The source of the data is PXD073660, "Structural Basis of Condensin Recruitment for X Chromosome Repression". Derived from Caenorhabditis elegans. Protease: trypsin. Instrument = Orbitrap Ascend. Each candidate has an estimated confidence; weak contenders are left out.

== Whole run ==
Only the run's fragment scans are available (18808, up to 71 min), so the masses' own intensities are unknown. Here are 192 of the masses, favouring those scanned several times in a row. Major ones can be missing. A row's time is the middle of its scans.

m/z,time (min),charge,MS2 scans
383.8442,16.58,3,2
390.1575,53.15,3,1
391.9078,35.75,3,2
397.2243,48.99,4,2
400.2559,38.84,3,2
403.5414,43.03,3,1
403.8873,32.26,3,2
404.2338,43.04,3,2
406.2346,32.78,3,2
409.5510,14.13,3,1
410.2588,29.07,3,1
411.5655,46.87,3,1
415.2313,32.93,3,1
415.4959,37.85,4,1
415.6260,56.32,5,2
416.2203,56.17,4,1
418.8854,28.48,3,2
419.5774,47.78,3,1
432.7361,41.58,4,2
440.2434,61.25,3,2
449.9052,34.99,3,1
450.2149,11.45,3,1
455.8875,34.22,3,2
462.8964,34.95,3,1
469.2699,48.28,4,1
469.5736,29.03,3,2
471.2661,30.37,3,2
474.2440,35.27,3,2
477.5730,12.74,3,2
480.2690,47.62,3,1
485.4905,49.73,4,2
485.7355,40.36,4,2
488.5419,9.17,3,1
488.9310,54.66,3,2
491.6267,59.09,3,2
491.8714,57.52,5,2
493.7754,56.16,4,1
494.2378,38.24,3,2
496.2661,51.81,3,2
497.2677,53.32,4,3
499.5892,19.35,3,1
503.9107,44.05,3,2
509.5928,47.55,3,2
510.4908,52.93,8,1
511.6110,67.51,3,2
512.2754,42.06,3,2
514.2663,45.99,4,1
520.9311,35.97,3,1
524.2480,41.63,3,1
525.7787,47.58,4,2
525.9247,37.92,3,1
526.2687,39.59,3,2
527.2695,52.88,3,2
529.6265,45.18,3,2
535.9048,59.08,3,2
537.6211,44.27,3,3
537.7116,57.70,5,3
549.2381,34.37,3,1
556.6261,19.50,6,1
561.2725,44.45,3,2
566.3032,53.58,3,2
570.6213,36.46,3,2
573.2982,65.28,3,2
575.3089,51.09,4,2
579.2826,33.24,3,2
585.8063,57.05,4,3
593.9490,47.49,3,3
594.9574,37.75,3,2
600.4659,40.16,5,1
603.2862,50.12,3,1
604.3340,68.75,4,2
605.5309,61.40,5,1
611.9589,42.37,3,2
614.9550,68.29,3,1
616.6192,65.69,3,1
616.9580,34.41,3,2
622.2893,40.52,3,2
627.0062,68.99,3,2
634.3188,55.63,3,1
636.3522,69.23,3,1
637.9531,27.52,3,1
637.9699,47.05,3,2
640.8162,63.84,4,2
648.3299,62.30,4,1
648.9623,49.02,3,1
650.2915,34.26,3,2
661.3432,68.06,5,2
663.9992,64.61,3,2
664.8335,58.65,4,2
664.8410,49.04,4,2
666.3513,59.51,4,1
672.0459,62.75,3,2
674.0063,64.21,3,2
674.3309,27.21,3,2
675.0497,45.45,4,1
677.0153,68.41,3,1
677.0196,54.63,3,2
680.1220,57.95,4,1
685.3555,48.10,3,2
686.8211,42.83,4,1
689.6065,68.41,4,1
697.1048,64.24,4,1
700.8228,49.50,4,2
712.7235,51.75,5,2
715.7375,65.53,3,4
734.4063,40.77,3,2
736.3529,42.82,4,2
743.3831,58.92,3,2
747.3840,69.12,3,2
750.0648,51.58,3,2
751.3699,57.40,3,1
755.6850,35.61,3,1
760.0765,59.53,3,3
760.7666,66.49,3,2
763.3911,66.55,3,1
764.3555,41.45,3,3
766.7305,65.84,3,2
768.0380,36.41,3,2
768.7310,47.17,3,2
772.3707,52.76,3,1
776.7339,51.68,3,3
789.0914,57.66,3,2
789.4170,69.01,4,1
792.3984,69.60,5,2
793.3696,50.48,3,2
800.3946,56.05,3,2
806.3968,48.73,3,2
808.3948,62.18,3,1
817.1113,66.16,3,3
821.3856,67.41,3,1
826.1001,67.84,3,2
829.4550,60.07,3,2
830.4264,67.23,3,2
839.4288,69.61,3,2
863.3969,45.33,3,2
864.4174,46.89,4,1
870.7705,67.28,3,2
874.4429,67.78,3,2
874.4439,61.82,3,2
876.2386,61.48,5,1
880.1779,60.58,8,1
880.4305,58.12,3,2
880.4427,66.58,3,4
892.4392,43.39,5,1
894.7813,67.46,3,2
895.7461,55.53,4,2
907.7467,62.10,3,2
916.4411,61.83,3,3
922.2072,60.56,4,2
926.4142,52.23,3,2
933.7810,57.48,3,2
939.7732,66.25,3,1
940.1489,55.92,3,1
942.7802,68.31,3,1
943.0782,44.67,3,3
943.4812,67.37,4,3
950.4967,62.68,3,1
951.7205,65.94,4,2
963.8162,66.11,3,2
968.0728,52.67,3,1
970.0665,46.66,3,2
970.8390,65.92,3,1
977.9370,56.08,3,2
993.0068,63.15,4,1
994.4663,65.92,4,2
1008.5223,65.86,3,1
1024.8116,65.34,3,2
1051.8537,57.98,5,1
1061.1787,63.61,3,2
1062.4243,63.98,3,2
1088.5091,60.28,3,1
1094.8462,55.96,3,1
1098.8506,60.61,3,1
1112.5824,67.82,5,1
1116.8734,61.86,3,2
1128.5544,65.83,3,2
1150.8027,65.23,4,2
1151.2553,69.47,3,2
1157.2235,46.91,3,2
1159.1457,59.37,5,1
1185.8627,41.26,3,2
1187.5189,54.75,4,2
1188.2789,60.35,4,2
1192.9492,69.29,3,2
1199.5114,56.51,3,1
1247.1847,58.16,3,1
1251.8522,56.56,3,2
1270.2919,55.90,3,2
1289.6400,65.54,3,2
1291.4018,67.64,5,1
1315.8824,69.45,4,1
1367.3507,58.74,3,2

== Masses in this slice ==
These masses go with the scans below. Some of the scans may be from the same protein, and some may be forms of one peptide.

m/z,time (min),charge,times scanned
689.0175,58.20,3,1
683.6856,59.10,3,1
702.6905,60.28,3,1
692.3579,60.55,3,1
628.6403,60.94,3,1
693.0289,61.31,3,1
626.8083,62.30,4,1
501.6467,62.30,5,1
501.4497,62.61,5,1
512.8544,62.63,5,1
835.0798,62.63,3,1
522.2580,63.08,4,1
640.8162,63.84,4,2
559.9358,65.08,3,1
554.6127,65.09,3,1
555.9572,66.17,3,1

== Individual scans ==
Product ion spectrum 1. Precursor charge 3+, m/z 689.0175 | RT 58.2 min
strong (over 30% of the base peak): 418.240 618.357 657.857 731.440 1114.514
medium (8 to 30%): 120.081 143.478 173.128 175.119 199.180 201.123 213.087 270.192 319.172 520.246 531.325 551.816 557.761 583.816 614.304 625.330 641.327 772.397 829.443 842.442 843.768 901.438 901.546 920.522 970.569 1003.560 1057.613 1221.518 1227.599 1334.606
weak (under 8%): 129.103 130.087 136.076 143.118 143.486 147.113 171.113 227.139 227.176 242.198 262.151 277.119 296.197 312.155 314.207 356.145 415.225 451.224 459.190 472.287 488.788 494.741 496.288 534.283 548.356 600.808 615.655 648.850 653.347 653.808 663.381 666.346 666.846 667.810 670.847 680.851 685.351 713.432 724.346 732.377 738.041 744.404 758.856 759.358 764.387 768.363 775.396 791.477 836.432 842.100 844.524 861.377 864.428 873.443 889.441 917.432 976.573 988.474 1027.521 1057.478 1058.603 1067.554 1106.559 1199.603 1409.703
Top candidate: none found

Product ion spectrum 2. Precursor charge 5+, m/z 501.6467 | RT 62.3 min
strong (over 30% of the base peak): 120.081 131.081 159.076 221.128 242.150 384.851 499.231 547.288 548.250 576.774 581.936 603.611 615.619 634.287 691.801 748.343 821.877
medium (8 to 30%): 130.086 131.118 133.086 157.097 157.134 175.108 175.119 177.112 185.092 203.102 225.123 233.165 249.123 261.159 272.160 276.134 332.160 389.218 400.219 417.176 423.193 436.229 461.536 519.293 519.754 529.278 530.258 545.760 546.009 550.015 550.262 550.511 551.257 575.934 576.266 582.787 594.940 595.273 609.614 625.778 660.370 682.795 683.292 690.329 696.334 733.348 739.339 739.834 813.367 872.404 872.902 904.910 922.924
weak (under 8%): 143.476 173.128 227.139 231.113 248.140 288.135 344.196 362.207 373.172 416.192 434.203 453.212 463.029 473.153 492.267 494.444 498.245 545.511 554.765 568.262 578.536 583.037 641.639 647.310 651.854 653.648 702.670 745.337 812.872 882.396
Top candidate: SAIQFLTTFLDN[Deamidated]NRHGHDFNR
Assignment confidence: very likely
Lower-ranked matches: SAIQFLTTFLDNN[Deamidated]RHGHDFNR - long shot
These differ only in where the modification sits.
Source protein: Condensin complex subunit 1 (dpy-28, Q9U2M1)
Marked peaks, assuming the first: y11^2+ = 691.80 | y10^2+ = 634.29 | imm. F = 120.08 | y15^3+ = 615.62 | y9^2+ = 576.77 | y12^2+ = 748.34 | y13^3+ = 548.25 | a2 = 131.08 | y14^3+ = 581.94 | b5 = 547.29 | y13^2+ = 821.88 | y12^3+ = 499.23 | internal TF-CO = 221.13 | internal IQ = 242.15 | b2 = 159.08 | y9^3+ = 384.85 | b4 = 400.22 | internal FL-CO = 233.17 | y3 = 436.23 | internal TT-CO = 175.11 | y10^3+ = 423.19 | b3 = 272.16 | internal TT = 203.10 | b18^3+ = 690.33 | y11^3+ = 461.54 | y14^2+ isotope = 872.90 | y4 = 551.26 | y12-NH3^2+ = 739.83 | y11-NH3^2+ = 683.29 | y12-H2O^2+ = 739.34 | internal TF = 249.12 | internal IQF = 389.22 | a5 = 519.29 | y11-H2O^2+ = 682.80 | y14^2+ = 872.40 | b5-H2O = 529.28 | y10-NH3^2+ = 625.78 | y4^2+ = 276.13 | y8^2+ = 519.75 | b6 = 660.37 | y1 = 175.12 | b5-NH3 = 530.26 | internal TT-H2O = 185.09 | y13-NH3^2+ = 813.37 | y15^2+ = 922.92 | internal FL = 261.16 | y7 = 882.40 | y9-NH3^2+ = 568.26 | y13-H2O^2+ = 812.87 | y6 = 745.34 | y6^2+ = 373.17 | internal FLT = 362.21 | internal TF-H2O = 231.11 | precursor-NH3^5+ = 498.25 | internal FLT-H2O = 344.20

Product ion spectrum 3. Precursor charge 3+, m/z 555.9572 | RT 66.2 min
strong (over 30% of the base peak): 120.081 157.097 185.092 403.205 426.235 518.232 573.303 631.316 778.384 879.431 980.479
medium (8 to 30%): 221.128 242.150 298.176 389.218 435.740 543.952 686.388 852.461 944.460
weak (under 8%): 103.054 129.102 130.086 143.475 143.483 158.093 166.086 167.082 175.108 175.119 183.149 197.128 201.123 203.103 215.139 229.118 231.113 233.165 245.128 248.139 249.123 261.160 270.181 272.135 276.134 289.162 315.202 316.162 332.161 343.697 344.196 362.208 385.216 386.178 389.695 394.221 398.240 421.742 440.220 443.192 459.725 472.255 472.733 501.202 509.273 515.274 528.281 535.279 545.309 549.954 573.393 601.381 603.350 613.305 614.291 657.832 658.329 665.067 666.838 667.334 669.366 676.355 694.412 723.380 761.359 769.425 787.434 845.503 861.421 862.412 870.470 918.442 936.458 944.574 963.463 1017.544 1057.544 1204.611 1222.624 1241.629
Top candidate: [Delta:H(2)C(2)]-SAIQFLTTFLDNNR
Assignment confidence: very likely
Source protein: Condensin complex subunit 1 (dpy-28, Q9U2M1)
Marked peaks: y5 = 631.32 | y4 = 518.23 | b5 = 573.30 | y6 = 778.38 | imm. F = 120.08 | y7 = 879.43 | b4 = 426.24 | y8 = 980.48 | b2 = 185.09 | a2 = 157.10 | y3 = 403.21 | b6 = 686.39 | b3 = 298.18 | internal TF-CO = 221.13 | internal IQF = 389.22 | internal IQ = 242.15 | b7-H2O = 769.43 | internal FL-CO = 233.17 | y1 = 175.12 | y6^2+ = 389.70 | internal LD-CO = 201.12 | b8-H2O = 870.47 | internal TF = 249.12 | internal QF = 276.13 | b7 = 787.43 | internal FLT-H2O = 344.20 | a5 = 545.31 | precursor-H2O^3+ = 549.95 | y5-NH3 = 614.29 | a4 = 398.24 | y4-NH3 = 501.20 | y5^2+ = 316.16 | b2-H2O = 167.08 | y3-NH3 = 386.18 | internal FL = 261.16 | a3 = 270.18 | y2 = 289.16 | y7^2+ = 440.22 | internal QF-CO = 248.14 | internal TT-CO = 175.11 | y2-NH3 = 272.14 | y6-NH3 = 761.36 | b6-NH3 = 669.37 | internal LT = 215.14 | y7-NH3 = 862.41 | internal LD = 229.12 | b9-H2O = 1017.54 | internal FLT = 362.21 | internal TF-H2O = 231.11 | y5-H2O = 613.31 | internal TT = 203.10 | y1-NH3 = 158.09 | y10-H2O = 1222.62 | y7-H2O = 861.42 | internal LT-H2O = 197.13

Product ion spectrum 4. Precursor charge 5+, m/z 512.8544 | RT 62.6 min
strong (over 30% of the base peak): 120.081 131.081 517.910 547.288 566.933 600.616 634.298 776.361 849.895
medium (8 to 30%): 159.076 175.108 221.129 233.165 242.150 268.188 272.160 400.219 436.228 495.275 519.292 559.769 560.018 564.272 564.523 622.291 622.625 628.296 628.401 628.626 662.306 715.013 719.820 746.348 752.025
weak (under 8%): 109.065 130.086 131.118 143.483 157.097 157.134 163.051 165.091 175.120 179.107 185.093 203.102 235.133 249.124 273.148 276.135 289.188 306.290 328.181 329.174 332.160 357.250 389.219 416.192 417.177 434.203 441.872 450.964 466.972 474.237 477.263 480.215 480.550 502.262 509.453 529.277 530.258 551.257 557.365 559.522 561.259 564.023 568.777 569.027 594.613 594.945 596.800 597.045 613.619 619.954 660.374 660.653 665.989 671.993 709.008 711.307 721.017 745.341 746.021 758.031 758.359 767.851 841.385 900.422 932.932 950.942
Top candidate: SAIQFLTTFLDNNRH[Carbamidomethyl]GHDFNR
Assignment confidence: toss-up
Lower-ranked matches: SAIQFLTTFLDNNRHGH[Carbamidomethyl]DFNR - long shot
These differ only in where the modification sits.
Source protein: Condensin complex subunit 1 (dpy-28, Q9U2M1), if the peptide is right
Marked peaks, assuming the first: y15^3+ = 634.30 | y14^3+ = 600.62 | y13^3+ = 566.93 | imm. F = 120.08 | a2 = 131.08 | b5 = 547.29 | y12^2+ = 776.36 | y12^3+ = 517.91 | y13^2+ = 849.90 | y11^2+ = 719.82 | internal IQ = 242.15 | y10^2+ = 662.31 | b4 = 400.22 | b2 = 159.08 | internal TF-CO = 221.13 | y3 = 436.23 | b3 = 272.16 | internal TT-CO = 175.11 | a5 = 519.29 | y14^2+ = 900.42 | y11^3+ isotope = 480.55 | b5-H2O = 529.28 | y12-NH3^2+ = 767.85 | y17^3+ = 721.02 | b18^3+ = 709.01 | y16^3+ = 671.99 | b5-NH3 = 530.26 | internal TT = 203.10 | y15^2+ = 950.94 | y11^3+ = 480.22 | internal IQF = 389.22 | y13-NH3^2+ = 841.39 | y4 = 551.26 | y1 = 175.12 | y10^3+ = 441.87 | y11-NH3^2+ = 711.31 | b19^3+ isotope = 758.36 | y6 = 745.34 | internal TF = 249.12 | b6 = 660.37 | internal TT-H2O = 185.09 | precursor-NH3^5+ = 509.45 | y4^2+ = 276.14 | b19^3+ = 758.03

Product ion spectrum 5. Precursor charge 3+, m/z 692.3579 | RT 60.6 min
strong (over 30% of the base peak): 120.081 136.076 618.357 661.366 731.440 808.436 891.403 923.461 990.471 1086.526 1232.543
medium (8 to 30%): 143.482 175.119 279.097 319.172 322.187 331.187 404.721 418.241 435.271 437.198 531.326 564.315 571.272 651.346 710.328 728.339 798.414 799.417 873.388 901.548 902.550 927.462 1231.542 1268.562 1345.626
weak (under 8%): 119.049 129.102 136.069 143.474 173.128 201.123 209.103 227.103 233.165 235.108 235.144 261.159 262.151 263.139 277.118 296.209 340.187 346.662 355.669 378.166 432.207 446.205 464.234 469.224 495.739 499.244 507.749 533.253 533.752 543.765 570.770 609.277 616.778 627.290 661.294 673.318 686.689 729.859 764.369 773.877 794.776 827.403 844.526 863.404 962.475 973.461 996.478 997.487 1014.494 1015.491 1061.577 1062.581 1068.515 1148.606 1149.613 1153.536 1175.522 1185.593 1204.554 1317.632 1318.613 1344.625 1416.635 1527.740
Top candidate: [Delta:H(2)C(2)]-RIPEEFESC[Carbamidomethyl]GLLSIVGSR
Assignment confidence: likely
Source protein: Condensin complex subunit 1 (dpy-28, Q9U2M1), if the peptide is right
Marked peaks: y6 = 618.36 | y7 = 731.44 | imm. F = 120.08 | y4 = 418.24 | b7 = 927.46 | b10 = 1231.54 | y5 = 531.33 | b5 = 651.35 | y3 = 319.17 | y9 isotope = 902.55 | y9 = 901.55 | y1 = 175.12 | b6 isotope = 799.42 | b6 = 798.41 | b2 = 296.21 | b7^2+ = 464.23 | y11 isotope = 1149.61 | b11 = 1344.63 | b8 isotope = 1015.49 | b8 = 1014.49 | y11 = 1148.61 | b8-H2O isotope = 997.49 | b8-H2O = 996.48 | y2 = 262.15 | b13-NH3^2+ = 764.37 | y8 = 844.53 | b8^2+ = 507.75 | precursor-NH3^3+ = 686.69 | internal IPE = 340.19 | y10 = 1061.58

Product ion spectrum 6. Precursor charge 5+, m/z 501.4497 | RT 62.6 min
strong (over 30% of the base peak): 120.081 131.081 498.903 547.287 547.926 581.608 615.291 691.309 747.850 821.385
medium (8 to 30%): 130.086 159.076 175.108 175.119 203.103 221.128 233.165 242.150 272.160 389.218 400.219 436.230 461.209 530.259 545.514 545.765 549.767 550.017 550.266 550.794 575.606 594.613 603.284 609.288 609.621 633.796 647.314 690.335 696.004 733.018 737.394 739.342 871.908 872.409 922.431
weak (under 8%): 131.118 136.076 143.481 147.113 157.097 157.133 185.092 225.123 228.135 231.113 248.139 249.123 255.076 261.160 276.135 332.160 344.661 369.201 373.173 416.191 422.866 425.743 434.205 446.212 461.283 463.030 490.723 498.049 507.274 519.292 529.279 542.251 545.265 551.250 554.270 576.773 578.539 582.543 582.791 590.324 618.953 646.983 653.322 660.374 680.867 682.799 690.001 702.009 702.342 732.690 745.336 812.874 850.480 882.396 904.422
Against scan 2, the neutral mass is about 0.99 Da lighter. Recurring here: scan 2's b6, y1, y3, y4^2+, y6, y6^2+, y7 and y9^2+. Shifted by that mass, divided by the ion's charge: that scan's b18^3+ to 690.00, y10^2+ to 633.80, y10^3+ to 422.87, y11^2+ to 691.31, y11^3+ to 461.21.
Top candidate: SAIQFLTTFLDNNRHGHDFNR
Assignment confidence: near certain
Source protein: Condensin complex subunit 1 (dpy-28, Q9U2M1)
Marked peaks: y15^3+ = 615.29 | y13^3+ = 547.93 | y12^2+ = 747.85 | y14^3+ = 581.61 | imm. F = 120.08 | y13^2+ = 821.39 | y11^2+ = 691.31 | a2 = 131.08 | b5 = 547.29 | y12^3+ = 498.90 | y10^2+ = 633.80 | internal IQ = 242.15 | internal TF-CO = 221.13 | internal FL-CO = 233.17 | b2 = 159.08 | b4 = 400.22 | y3 = 436.23 | internal TT-CO = 175.11 | b18^3+ isotope = 690.34 | y12-NH3^2+ = 739.34 | b3 = 272.16 | internal TT = 203.10 | y14^2+ isotope = 872.41 | y15^2+ = 922.43 | y11^3+ = 461.21 | y1 = 175.12 | y14^2+ = 871.91 | internal IQF = 389.22 | b5-NH3 = 530.26 | y10^3+ = 422.87 | y6^2+ = 373.17 | y17^3+ isotope = 702.34 | y9^2+ = 576.77 | b5-H2O = 529.28 | a5 = 519.29 | internal TF-H2O = 231.11 | b6 = 660.37 | y13-NH3^2+ = 812.87 | y11-NH3^2+ = 682.80 | y7 = 882.40 | internal TT-H2O = 185.09 | internal FL = 261.16 | y6 = 745.34 | y4^2+ = 276.14 | b18^3+ = 690.00 | internal TF = 249.12 | y17^3+ = 702.01 | y5^2+ = 344.66 | precursor-NH3^5+ = 498.05

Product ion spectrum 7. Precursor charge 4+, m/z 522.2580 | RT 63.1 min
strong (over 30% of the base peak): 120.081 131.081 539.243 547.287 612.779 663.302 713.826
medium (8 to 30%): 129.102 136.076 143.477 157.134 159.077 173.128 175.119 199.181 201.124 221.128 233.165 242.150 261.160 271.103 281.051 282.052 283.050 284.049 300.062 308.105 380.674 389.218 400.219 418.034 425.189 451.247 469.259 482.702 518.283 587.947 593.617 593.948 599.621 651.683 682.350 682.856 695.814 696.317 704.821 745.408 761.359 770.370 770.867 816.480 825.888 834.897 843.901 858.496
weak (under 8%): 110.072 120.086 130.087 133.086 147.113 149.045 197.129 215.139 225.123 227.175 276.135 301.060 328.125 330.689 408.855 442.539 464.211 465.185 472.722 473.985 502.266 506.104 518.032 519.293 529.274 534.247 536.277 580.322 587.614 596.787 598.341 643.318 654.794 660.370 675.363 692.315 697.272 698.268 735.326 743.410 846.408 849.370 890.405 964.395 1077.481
Relative to scan 6, the neutral mass is about 417.21 Da lighter. Recurring here: that scan's b2, b4, b5 and b6. Shifted by that mass, divided by the ion's charge: that scan's y6 to 328.13 (y3 here), y7 to 465.19 (y4 here), y10^2+ to 425.19 (y7^2+ here), y11^2+ to 482.70 (y8^2+ here), y12^2+ to 539.24 (y9^2+ here).
Top candidate: SAIQFLTTFLDNNRHGHD
Assignment confidence: near certain
Source protein: Condensin complex subunit 1 (dpy-28, Q9U2M1)
Marked peaks: y12^2+ = 713.83 | y11^2+ = 663.30 | y10^2+ = 612.78 | imm. F = 120.08 | y9^2+ = 539.24 | a2 = 131.08 | b5 = 547.29 | internal IQ = 242.15 | y14-H2O^2+ = 834.90 | y14^2+ = 843.90 | y8^2+ = 482.70 | b2 = 159.08 | y7^2+ = 425.19 | b4 = 400.22 | internal FL-CO = 233.17 | y2 = 271.10 | y13^2+ isotope = 770.87 | y12-H2O^2+ = 704.82 | internal IQF = 389.22 | internal FL = 261.16 | y13-H2O^2+ = 761.36 | y13^2+ = 770.37 | y8 = 964.40 | internal LT = 215.14 | y9 = 1077.48 | y3 = 328.13 | y7 = 849.37 | b6 = 660.37 | imm. H = 110.07 | b7-H2O = 743.41 | y11-NH3^2+ = 654.79 | internal QF = 276.14 | y16^3+ = 643.32 | y6 = 735.33 | b5-H2O = 529.27 | y11^3+ = 442.54 | a5 = 519.29 | y4 = 465.19 | y10^3+ = 408.86 | internal LT-H2O = 197.13

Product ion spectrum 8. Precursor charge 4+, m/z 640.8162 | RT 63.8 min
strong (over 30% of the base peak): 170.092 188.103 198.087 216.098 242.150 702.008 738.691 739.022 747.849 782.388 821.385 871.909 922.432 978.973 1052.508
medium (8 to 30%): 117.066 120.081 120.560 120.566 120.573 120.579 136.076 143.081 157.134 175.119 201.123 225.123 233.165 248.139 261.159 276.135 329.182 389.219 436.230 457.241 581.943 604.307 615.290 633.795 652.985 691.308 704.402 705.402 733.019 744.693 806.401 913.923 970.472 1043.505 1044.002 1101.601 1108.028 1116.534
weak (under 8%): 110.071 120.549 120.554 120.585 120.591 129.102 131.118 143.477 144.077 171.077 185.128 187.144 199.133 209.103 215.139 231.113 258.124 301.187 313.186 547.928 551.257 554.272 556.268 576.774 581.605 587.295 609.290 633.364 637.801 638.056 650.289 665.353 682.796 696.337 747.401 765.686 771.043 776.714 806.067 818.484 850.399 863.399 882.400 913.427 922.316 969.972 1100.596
Against scan 6, the neutral mass is about 57.02 Da heavier. The peaks in common include scan 6's y12^2+, y13^2+, y13^3+, y14^2+, y14^3+, y15^2+, y15^3+ and y17^3+. Shifted by that mass: that scan's b2 to 216.10, b3 to 329.18, b4 to 457.24, b5 to 604.31.
Top candidate: [Carbamidomethyl]-SAIQFLTTFLDNNRHGHDFNR
Assignment confidence: likely
Source protein: Condensin complex subunit 1 (dpy-28, Q9U2M1), if the peptide is right
Marked peaks: y15^2+ = 922.43 | a2 = 188.10 | y17^2+ = 1052.51 | b2 = 216.10 | y14^2+ = 871.91 | y19^3+ = 782.39 | y16^2+ = 978.97 | y17^3+ = 702.01 | y13^2+ = 821.39 | y12^2+ = 747.85 | internal IQ = 242.15 | b2-H2O = 198.09 | y18^3+ = 744.69 | y11^2+ = 691.31 | imm. F = 120.08 | y16^3+ = 652.99 | y10^2+ = 633.80 | y15^3+ = 615.29 | y3 = 436.23 | internal IQF = 389.22 | a1 = 117.07 | internal FL-CO = 233.17 | b3 = 329.18 | b5 = 604.31 | b4 = 457.24 | y17-NH3^2+ = 1044.00 | y4^2+ = 276.14 | y1 = 175.12 | internal FL = 261.16 | y18-NH3^2+ = 1108.03 | y14^3+ isotope = 581.94 | y18^2+ = 1116.53 | y20^3+ isotope = 806.40 | internal AI-CO = 157.13 | y15-NH3^2+ = 913.92 | y17-H2O^2+ = 1043.51 | internal AI = 185.13 | y14-NH3^2+ = 863.40 | y13^3+ = 547.93 | y14^3+ = 581.61 | y15-H2O^2+ = 913.43 | y4 = 551.26 | y7 = 882.40 | internal LT-CO = 187.14 | imm. H = 110.07 | y9^2+ = 576.77 | internal AIQ = 313.19 | internal LT = 215.14 | y11-NH3^2+ = 682.80 | a3 = 301.19 | y20^3+ = 806.07 | y16-H2O^2+ = 969.97

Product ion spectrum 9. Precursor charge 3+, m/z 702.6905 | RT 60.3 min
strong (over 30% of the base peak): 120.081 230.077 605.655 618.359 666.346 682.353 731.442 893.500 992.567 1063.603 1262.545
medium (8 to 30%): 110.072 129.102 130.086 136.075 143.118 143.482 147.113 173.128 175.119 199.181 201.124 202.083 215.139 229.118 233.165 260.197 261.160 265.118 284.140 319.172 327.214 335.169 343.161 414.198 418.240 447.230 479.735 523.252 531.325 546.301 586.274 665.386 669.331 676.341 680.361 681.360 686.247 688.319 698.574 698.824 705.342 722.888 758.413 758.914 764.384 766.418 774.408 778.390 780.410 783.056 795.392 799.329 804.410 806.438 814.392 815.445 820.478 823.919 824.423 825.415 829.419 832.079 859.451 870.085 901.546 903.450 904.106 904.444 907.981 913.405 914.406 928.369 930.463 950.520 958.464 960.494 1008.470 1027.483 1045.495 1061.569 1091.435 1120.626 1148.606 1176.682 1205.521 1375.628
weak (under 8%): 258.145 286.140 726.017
Top candidate: [Carbamidomethyl]-RIPEEFESC[Carbamidomethyl]GLLSIVGSR
Assignment confidence: long shot
Lower-ranked matches: RIPE[Carbamidomethyl]EFESC[Carbamidomethyl]GLLSIVGSR - long shot; RIPEE[Carbamidomethyl]FESC[Carbamidomethyl]GLLSIVGSR - long shot
These differ only in where the modification sits.
Source protein: Condensin complex subunit 1 (dpy-28, Q9U2M1), if the peptide is right
Marked peaks, assuming the first: y6 = 618.36 | y7 = 731.44 | imm. F = 120.08 | b5 = 682.35 | b10 = 1262.55 | y9 = 901.55 | b7 = 958.46 | y3 = 319.17 | b6 = 829.42 | y4 = 418.24 | y1 = 175.12 | b8 = 1045.50 | y5 = 531.33 | b11 = 1375.63 | b2 = 327.21 | y11 = 1148.61 | b8-H2O = 1027.48 | b8^2+ = 523.25 | a7 = 930.46 | b7^2+ = 479.74 | b9 = 1205.52 | y10 = 1061.57 | b11^2+ = 688.32

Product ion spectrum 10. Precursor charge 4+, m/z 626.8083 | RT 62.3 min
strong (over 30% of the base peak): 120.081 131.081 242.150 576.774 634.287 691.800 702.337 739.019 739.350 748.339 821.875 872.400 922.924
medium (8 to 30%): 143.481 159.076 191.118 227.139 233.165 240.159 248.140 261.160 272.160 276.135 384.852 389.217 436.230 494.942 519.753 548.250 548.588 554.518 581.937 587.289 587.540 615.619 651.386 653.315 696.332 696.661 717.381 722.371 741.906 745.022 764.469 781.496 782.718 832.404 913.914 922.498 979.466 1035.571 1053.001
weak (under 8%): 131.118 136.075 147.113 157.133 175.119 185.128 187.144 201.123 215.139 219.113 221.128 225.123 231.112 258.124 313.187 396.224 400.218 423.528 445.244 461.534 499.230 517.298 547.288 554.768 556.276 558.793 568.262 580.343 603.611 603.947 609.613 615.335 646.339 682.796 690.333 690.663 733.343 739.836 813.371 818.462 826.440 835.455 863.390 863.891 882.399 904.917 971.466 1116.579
The same neutral mass as scan 2, at another charge and at about the same time. Shared peaks include scan 2's y12^2+, y12^3+, y13^2+, y13^3+, y14^2+, y14^3+, y15^2+ and y15^3+.
Top candidate: SAIQFLTTFLDN[Deamidated]NRHGHDFNR
Assignment confidence: very likely
Lower-ranked matches: SAIQFLTTFLDNN[Deamidated]RHGHDFNR - long shot
These differ only in where the modification sits.
Source protein: Condensin complex subunit 1 (dpy-28, Q9U2M1)
Marked peaks, assuming the first: b19^3+ = 739.35 | y10^2+ = 634.29 | y15^2+ = 922.92 | y17^3+ = 702.34 | y9^2+ = 576.77 | y12^2+ = 748.34 | y11^2+ = 691.80 | y14^2+ = 872.40 | y13^2+ = 821.88 | a2 = 131.08 | imm. F = 120.08 | internal IQ = 242.15 | y16^2+ = 979.47 | y15^3+ = 615.62 | internal FL-CO = 233.17 | y16^3+ = 653.32 | y17^2+ = 1053.00 | y18^3+ = 745.02 | b2 = 159.08 | y19^4+ = 587.29 | y3 = 436.23 | b3 = 272.16 | y13^3+ isotope = 548.59 | y14^3+ = 581.94 | y19^4+ isotope = 587.54 | internal IQF = 389.22 | internal FL = 261.16 | y8^2+ = 519.75 | y13^3+ = 548.25 | y19^3+ = 782.72 | y15-H2O^2+ = 913.91 | y4^2+ = 276.14 | y9^3+ = 384.85 | internal AI-CO = 157.13 | y1 = 175.12 | b5 = 547.29 | y11-H2O^2+ = 682.80 | y13-NH3^2+ = 813.37 | b18^3+ isotope = 690.66 | internal AI = 185.13 | y12-NH3^2+ = 739.84 | y12^3+ = 499.23 | internal AIQ = 313.19 | y14-NH3^2+ = 863.89 | y9-NH3^2+ = 568.26 | y7 = 882.40 | internal LT-CO = 187.14 | b18^3+ = 690.33 | b4 = 400.22 | y14-H2O^2+ = 863.39 | y11^3+ = 461.53 | internal LT = 215.14

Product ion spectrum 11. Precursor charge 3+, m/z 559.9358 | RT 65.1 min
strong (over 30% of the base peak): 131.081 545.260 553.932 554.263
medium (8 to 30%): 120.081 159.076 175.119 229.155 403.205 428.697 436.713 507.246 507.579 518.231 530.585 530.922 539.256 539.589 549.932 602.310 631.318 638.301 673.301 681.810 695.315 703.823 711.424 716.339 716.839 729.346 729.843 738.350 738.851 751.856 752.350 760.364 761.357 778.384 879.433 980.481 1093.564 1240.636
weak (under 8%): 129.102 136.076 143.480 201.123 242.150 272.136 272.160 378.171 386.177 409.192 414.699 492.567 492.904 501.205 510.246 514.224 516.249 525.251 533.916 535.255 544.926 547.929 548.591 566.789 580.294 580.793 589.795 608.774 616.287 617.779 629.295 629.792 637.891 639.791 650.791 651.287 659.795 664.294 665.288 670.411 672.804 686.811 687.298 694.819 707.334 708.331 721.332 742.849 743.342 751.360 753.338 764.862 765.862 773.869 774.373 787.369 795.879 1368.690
Top candidate: unidentified

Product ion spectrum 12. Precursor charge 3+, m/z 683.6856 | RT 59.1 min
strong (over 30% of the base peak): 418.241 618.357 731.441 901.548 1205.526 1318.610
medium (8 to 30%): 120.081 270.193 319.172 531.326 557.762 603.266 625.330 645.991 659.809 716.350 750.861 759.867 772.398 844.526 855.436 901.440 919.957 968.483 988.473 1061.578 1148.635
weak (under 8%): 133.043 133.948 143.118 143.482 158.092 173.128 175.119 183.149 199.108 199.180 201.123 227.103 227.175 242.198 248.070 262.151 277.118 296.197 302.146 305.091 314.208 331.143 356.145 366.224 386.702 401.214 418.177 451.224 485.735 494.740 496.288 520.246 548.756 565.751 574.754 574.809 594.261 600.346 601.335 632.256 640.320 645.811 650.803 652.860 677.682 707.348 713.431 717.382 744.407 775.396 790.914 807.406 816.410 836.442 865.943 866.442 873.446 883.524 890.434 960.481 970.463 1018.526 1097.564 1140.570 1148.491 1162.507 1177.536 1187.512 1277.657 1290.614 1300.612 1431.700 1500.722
Top candidate: RIPEEFESC[Carbamidomethyl]GLLSIVGSR
Assignment confidence: near certain
Source protein: Condensin complex subunit 1 (dpy-28, Q9U2M1)
Marked peaks: y6 = 618.36 | y7 = 731.44 | b10 = 1205.53 | y4 = 418.24 | y9 = 901.55 | b11 = 1318.61 | y3 = 319.17 | y5 = 531.33 | b7 = 901.44 | b5 = 625.33 | b11^2+ = 659.81 | b6 = 772.40 | b10^2+ = 603.27 | b8 = 988.47 | imm. F = 120.08 | b2 = 270.19 | y8 = 844.53 | y10 = 1061.58 | b12^2+ = 716.35 | b13-H2O^2+ = 750.86 | b13^2+ = 759.87 | y1 = 175.12 | internal PE = 227.10 | b8-H2O = 970.46 | internal PEE = 356.15 | b8^2+ = 494.74 | b13-H2O = 1500.72 | internal LS-CO = 173.13 | y2 = 262.15 | b7^2+ = 451.22 | a11 = 1290.61 | internal LS = 201.12 | internal LL-CO = 199.18 | b4 = 496.29 | imm. C(cam) = 133.04 | internal PE-CO = 199.11 | internal EF = 277.12 | internal PEEFE = 632.26 | b14-H2O^2+ = 807.41 | b11-H2O^2+ = 650.80 | internal LLS-H2O = 296.20 | a2 = 242.20 | a7 = 873.45 | y7-H2O = 713.43 | internal C[Carbamidomethyl]GL = 331.14 | b10-H2O = 1187.51 | a10 = 1177.54 | precursor-H2O^3+ = 677.68 | b12 = 1431.70 | b10-H2O^2+ = 594.26 | b8-H2O^2+ = 485.74 | y6-H2O = 600.35 | b14^2+ = 816.41 | internal SC[Carbamidomethyl]G = 305.09 | b15^2+ isotope = 866.44 | b9-H2O^2+ = 565.75 | a8 = 960.48 | y7^2+ = 366.22 | y6-NH3 = 601.34 | internal LLS = 314.21 | y11^2+ = 574.81 | internal LL = 227.18 | a6 = 744.41 | y3-NH3 = 302.15 | b6^2+ = 386.70 | b9^2+ = 574.75 | internal SC[Carbamidomethyl]GL = 418.18 | y12 = 1277.66 | y4-NH3 = 401.21 | y1-NH3 = 158.09 | internal SC[Carbamidomethyl] = 248.07 | y16^2+ = 890.43 | b15^2+ = 865.94 | b12-H2O^2+ = 707.35

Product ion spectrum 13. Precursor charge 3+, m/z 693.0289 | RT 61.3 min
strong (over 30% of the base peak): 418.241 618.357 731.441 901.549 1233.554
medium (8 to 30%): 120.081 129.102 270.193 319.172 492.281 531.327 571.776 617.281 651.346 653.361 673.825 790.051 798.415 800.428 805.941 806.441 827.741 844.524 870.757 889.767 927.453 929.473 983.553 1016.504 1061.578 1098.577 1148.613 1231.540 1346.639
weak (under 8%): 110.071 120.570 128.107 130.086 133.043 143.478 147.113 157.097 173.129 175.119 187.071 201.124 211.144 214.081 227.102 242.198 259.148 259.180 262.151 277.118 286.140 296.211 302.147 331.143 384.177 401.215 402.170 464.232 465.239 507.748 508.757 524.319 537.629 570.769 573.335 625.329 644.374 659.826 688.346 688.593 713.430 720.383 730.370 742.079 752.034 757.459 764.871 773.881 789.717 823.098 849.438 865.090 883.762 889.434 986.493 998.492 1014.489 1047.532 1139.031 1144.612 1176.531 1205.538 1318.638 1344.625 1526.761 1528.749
Compared with scan 12, this peptide measures about 28.03 Da heavier. Recurring here: scan 12's y3, y4, y5, y6, y7, y8, y9 and y10. Shifted by that mass, divided by the ion's charge: scan 12's b4 to 524.32, b5 to 653.36, b6 to 800.43, b7 to 929.47, b7^2+ to 465.24.
Top candidate: R[Dimethyl]IPEEFESC[Carbamidomethyl]GLLSIVGSR
Assignment confidence: toss-up
Source protein: Condensin complex subunit 1 (dpy-28, Q9U2M1), if the peptide is right
Marked peaks: y6 = 618.36 | y7 = 731.44 | y4 = 418.24 | y9 = 901.55 | b10 = 1233.55 | y3 = 319.17 | y5 = 531.33 | b11 = 1346.64 | imm. F = 120.08 | y10 = 1061.58 | b7 = 929.47 | internal VG-CO = 129.10 | b5 = 653.36 | b6 = 800.43 | y11 = 1148.61 | b10^2+ = 617.28 | b8 = 1016.50 | b11^2+ = 673.83 | y8 = 844.52 | y1 = 175.12 | internal VG = 157.10 | b9 = 1176.53 | b13^2+ = 773.88 | b12^2+ = 730.37 | b7^2+ = 465.24 | b13-H2O^2+ = 764.87 | b8^2+ = 508.76 | b8-H2O = 998.49 | internal LS = 201.12 | b13-H2O = 1528.75 | a11 = 1318.64 | imm. C(cam) = 133.04 | internal PE = 227.10 | internal EF = 277.12 | internal LS-CO = 173.13 | y4-NH3 = 401.22 | internal IP = 211.14 | y2 = 262.15 | y7-H2O = 713.43 | y3-NH3 = 302.15 | internal C[Carbamidomethyl]GL = 331.14 | b4 = 524.32

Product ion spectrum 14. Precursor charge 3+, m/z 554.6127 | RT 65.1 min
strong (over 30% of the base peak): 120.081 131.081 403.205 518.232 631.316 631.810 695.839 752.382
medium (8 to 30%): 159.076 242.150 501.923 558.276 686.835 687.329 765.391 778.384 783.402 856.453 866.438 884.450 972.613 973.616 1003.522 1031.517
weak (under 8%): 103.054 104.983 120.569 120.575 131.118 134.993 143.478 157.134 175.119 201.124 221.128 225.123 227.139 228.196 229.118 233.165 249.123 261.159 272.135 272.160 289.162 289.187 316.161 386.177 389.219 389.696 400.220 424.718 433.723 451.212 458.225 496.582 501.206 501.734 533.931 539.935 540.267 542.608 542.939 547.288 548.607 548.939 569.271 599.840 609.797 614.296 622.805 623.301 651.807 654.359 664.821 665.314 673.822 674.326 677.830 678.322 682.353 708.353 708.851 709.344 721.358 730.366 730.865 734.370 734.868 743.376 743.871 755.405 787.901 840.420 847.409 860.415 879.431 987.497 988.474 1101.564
Top candidate: unassigned

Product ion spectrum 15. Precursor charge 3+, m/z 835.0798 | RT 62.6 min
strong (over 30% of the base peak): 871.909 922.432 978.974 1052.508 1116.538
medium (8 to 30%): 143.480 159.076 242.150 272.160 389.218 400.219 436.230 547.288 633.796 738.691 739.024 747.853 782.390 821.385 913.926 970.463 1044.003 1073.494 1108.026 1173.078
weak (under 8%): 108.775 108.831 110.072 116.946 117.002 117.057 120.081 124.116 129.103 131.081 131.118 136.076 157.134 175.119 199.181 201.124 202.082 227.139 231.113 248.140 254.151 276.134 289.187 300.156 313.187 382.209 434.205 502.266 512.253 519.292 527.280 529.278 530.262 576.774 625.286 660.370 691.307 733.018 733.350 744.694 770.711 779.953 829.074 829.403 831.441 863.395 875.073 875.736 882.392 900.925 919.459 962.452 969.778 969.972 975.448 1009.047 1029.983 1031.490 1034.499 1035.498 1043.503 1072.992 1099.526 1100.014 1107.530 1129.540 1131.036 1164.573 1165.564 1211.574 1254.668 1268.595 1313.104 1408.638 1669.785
Same neutral mass as scan 6, in a different charge state and at about the same time. Recurring here: that scan's y7, y9^2+, y10^2+, y11^2+, y12^2+, y13^2+, y14^2+ and y15^2+.
Top candidate: SAIQFLTTFLDNNRHGHDFNR
Assignment confidence: near certain
Source protein: Condensin complex subunit 1 (dpy-28, Q9U2M1)
Marked peaks: y17^2+ = 1052.51 | y15^2+ = 922.43 | y16^2+ = 978.97 | y18^2+ = 1116.54 | y14^2+ = 871.91 | y10^2+ = 633.80 | internal IQ = 242.15 | y3 = 436.23 | y13^2+ = 821.39 | b3 = 272.16 | y19^3+ = 782.39 | y17-NH3^2+ = 1044.00 | y16-NH3^2+ = 970.46 | b5 = 547.29 | b4 = 400.22 | y12^2+ = 747.85 | b2 = 159.08 | internal IQF = 389.22 | y19^2+ = 1173.08 | y15-NH3^2+ = 913.93 | y1 = 175.12 | a2 = 131.08 | precursor-NH3^3+ = 829.40 | y18^3+ = 744.69 | y11^2+ = 691.31 | imm. F = 120.08 | y17-H2O^2+ = 1043.50 | y7 = 882.39 | y14-NH3^2+ = 863.40 | b5-H2O = 529.28 | b6 = 660.37 | b5-NH3 = 530.26 | y4^2+ = 276.13 | b19-NH3^2+ = 1099.53 | y18-H2O^2+ = 1107.53 | a5 = 519.29 | y16-H2O^2+ = 969.97 | y10-NH3^2+ = 625.29 | y9^2+ = 576.77 | internal AIQ = 313.19 | imm. H = 110.07 | b18^2+ = 1034.50 | precursor-H2O^3+ = 829.07 | b3-H2O = 254.15 | b4-H2O = 382.21 | y19-NH3^2+ = 1164.57

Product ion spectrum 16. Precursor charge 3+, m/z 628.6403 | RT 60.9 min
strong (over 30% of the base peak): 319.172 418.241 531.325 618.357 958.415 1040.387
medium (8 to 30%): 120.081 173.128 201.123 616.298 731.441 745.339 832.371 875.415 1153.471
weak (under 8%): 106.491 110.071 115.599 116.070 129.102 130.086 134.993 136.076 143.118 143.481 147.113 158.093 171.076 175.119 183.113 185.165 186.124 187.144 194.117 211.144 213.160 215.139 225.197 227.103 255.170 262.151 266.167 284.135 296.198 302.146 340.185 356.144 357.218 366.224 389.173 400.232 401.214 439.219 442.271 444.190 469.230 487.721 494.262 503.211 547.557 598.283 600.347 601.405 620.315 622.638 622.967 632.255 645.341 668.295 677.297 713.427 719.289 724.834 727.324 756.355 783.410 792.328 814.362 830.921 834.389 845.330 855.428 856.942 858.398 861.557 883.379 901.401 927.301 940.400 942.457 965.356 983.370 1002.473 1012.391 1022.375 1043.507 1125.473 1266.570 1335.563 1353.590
Compared with scan 12, the neutral mass is about 165.14 Da lighter. Shared peaks include that scan's y1, y2, y3, y4, y5, y6, y7 and y7^2+. Moved by the same mass: scan 12's b10 to 1040.39 (b9 here), b11 to 1153.47 (b10 here).
Top candidate: IPEEFESC[Trioxidation]GLLSIVGSR
Assignment confidence: very likely
Source protein: Condensin complex subunit 1 (dpy-28, Q9U2M1)
Marked peaks: y6 = 618.36 | y4 = 418.24 | b9 = 1040.39 | y3 = 319.17 | y5 = 531.33 | y7 = 731.44 | b10 = 1153.47 | internal LS-CO = 173.13 | b5 = 616.30 | b6 = 745.34 | imm. F = 120.08 | b7 = 832.37 | internal LS = 201.12 | y1 = 175.12 | b4 = 469.23 | a10 = 1125.47 | internal PEEFE = 632.26 | b8 = 983.37 | precursor^2+ = 942.46 | internal LS-H2O = 183.11 | b9-H2O = 1022.38 | internal PEEF = 503.21 | y7^2+ = 366.22 | y2 = 262.15 | b7-H2O = 814.36 | internal PEEFES = 719.29 | y7-H2O = 713.43 | y6-H2O = 600.35 | internal PEE = 356.14 | a9 = 1012.39 | y4-NH3 = 401.21 | y1-NH3 = 158.09 | internal IV-CO = 185.17 | b8-H2O = 965.36 | y7-H2O^2+ = 357.22 | y9-H2O^2+ = 442.27 | precursor-NH3^3+ = 622.97 | internal PE = 227.10 | b5-H2O = 598.28 | b2 = 211.14 | y3-NH3 = 302.15 | y5^2+ = 266.17 | b3 = 340.19 | precursor-H2O^3+ = 622.64 | y4-H2O = 400.23 | b12 = 1353.59 | internal IV = 213.16 | b6-H2O = 727.32

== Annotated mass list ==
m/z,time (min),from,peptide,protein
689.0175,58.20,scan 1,unknown,-
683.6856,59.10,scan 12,RIPEEFESC[Carbamidomethyl]GLLSIVGSR,dpy-28
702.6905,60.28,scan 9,[Carbamidomethyl]-RIPEEFESC[Carbamidomethyl]GLLSIVGSR (only a guess),"dpy-28, if the peptide is right"
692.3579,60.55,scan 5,[Delta:H(2)C(2)]-RIPEEFESC[Carbamidomethyl]GLLSIVGSR (uncertain),"dpy-28, if the peptide is right"
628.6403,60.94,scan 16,IPEEFESC[Trioxidation]GLLSIVGSR,dpy-28
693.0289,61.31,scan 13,R[Dimethyl]IPEEFESC[Carbamidomethyl]GLLSIVGSR (uncertain),"dpy-28, if the peptide is right"
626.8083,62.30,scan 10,SAIQFLTTFLDN[Deamidated]NRHGHDFNR (site uncertain),dpy-28
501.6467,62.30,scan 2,SAIQFLTTFLDN[Deamidated]NRHGHDFNR (site uncertain),dpy-28
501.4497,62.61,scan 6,SAIQFLTTFLDNNRHGHDFNR,dpy-28
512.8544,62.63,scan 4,SAIQFLTTFLDNNRH[Carbamidomethyl]GHDFNR (only a guess),"dpy-28, if the peptide is right"
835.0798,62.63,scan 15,SAIQFLTTFLDNNRHGHDFNR,dpy-28
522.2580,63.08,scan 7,SAIQFLTTFLDNNRHGHD,dpy-28
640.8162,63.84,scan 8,[Carbamidomethyl]-SAIQFLTTFLDNNRHGHDFNR (uncertain),"dpy-28, if the peptide is right"
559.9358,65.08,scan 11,unknown,-
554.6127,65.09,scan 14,unknown,-
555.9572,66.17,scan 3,[Delta:H(2)C(2)]-SAIQFLTTFLDNNR,dpy-28

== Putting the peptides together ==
- Scans 2, 3, 6, 7, 10, 12, 15 and 16: 5 peptides of Condensin complex subunit 1 (dpy-28, Q9U2M1). These scans cover residues 460-477 and 488-508 of its 1499 residues. Scans 4, 5, 8, 9 and 13 may belong here too.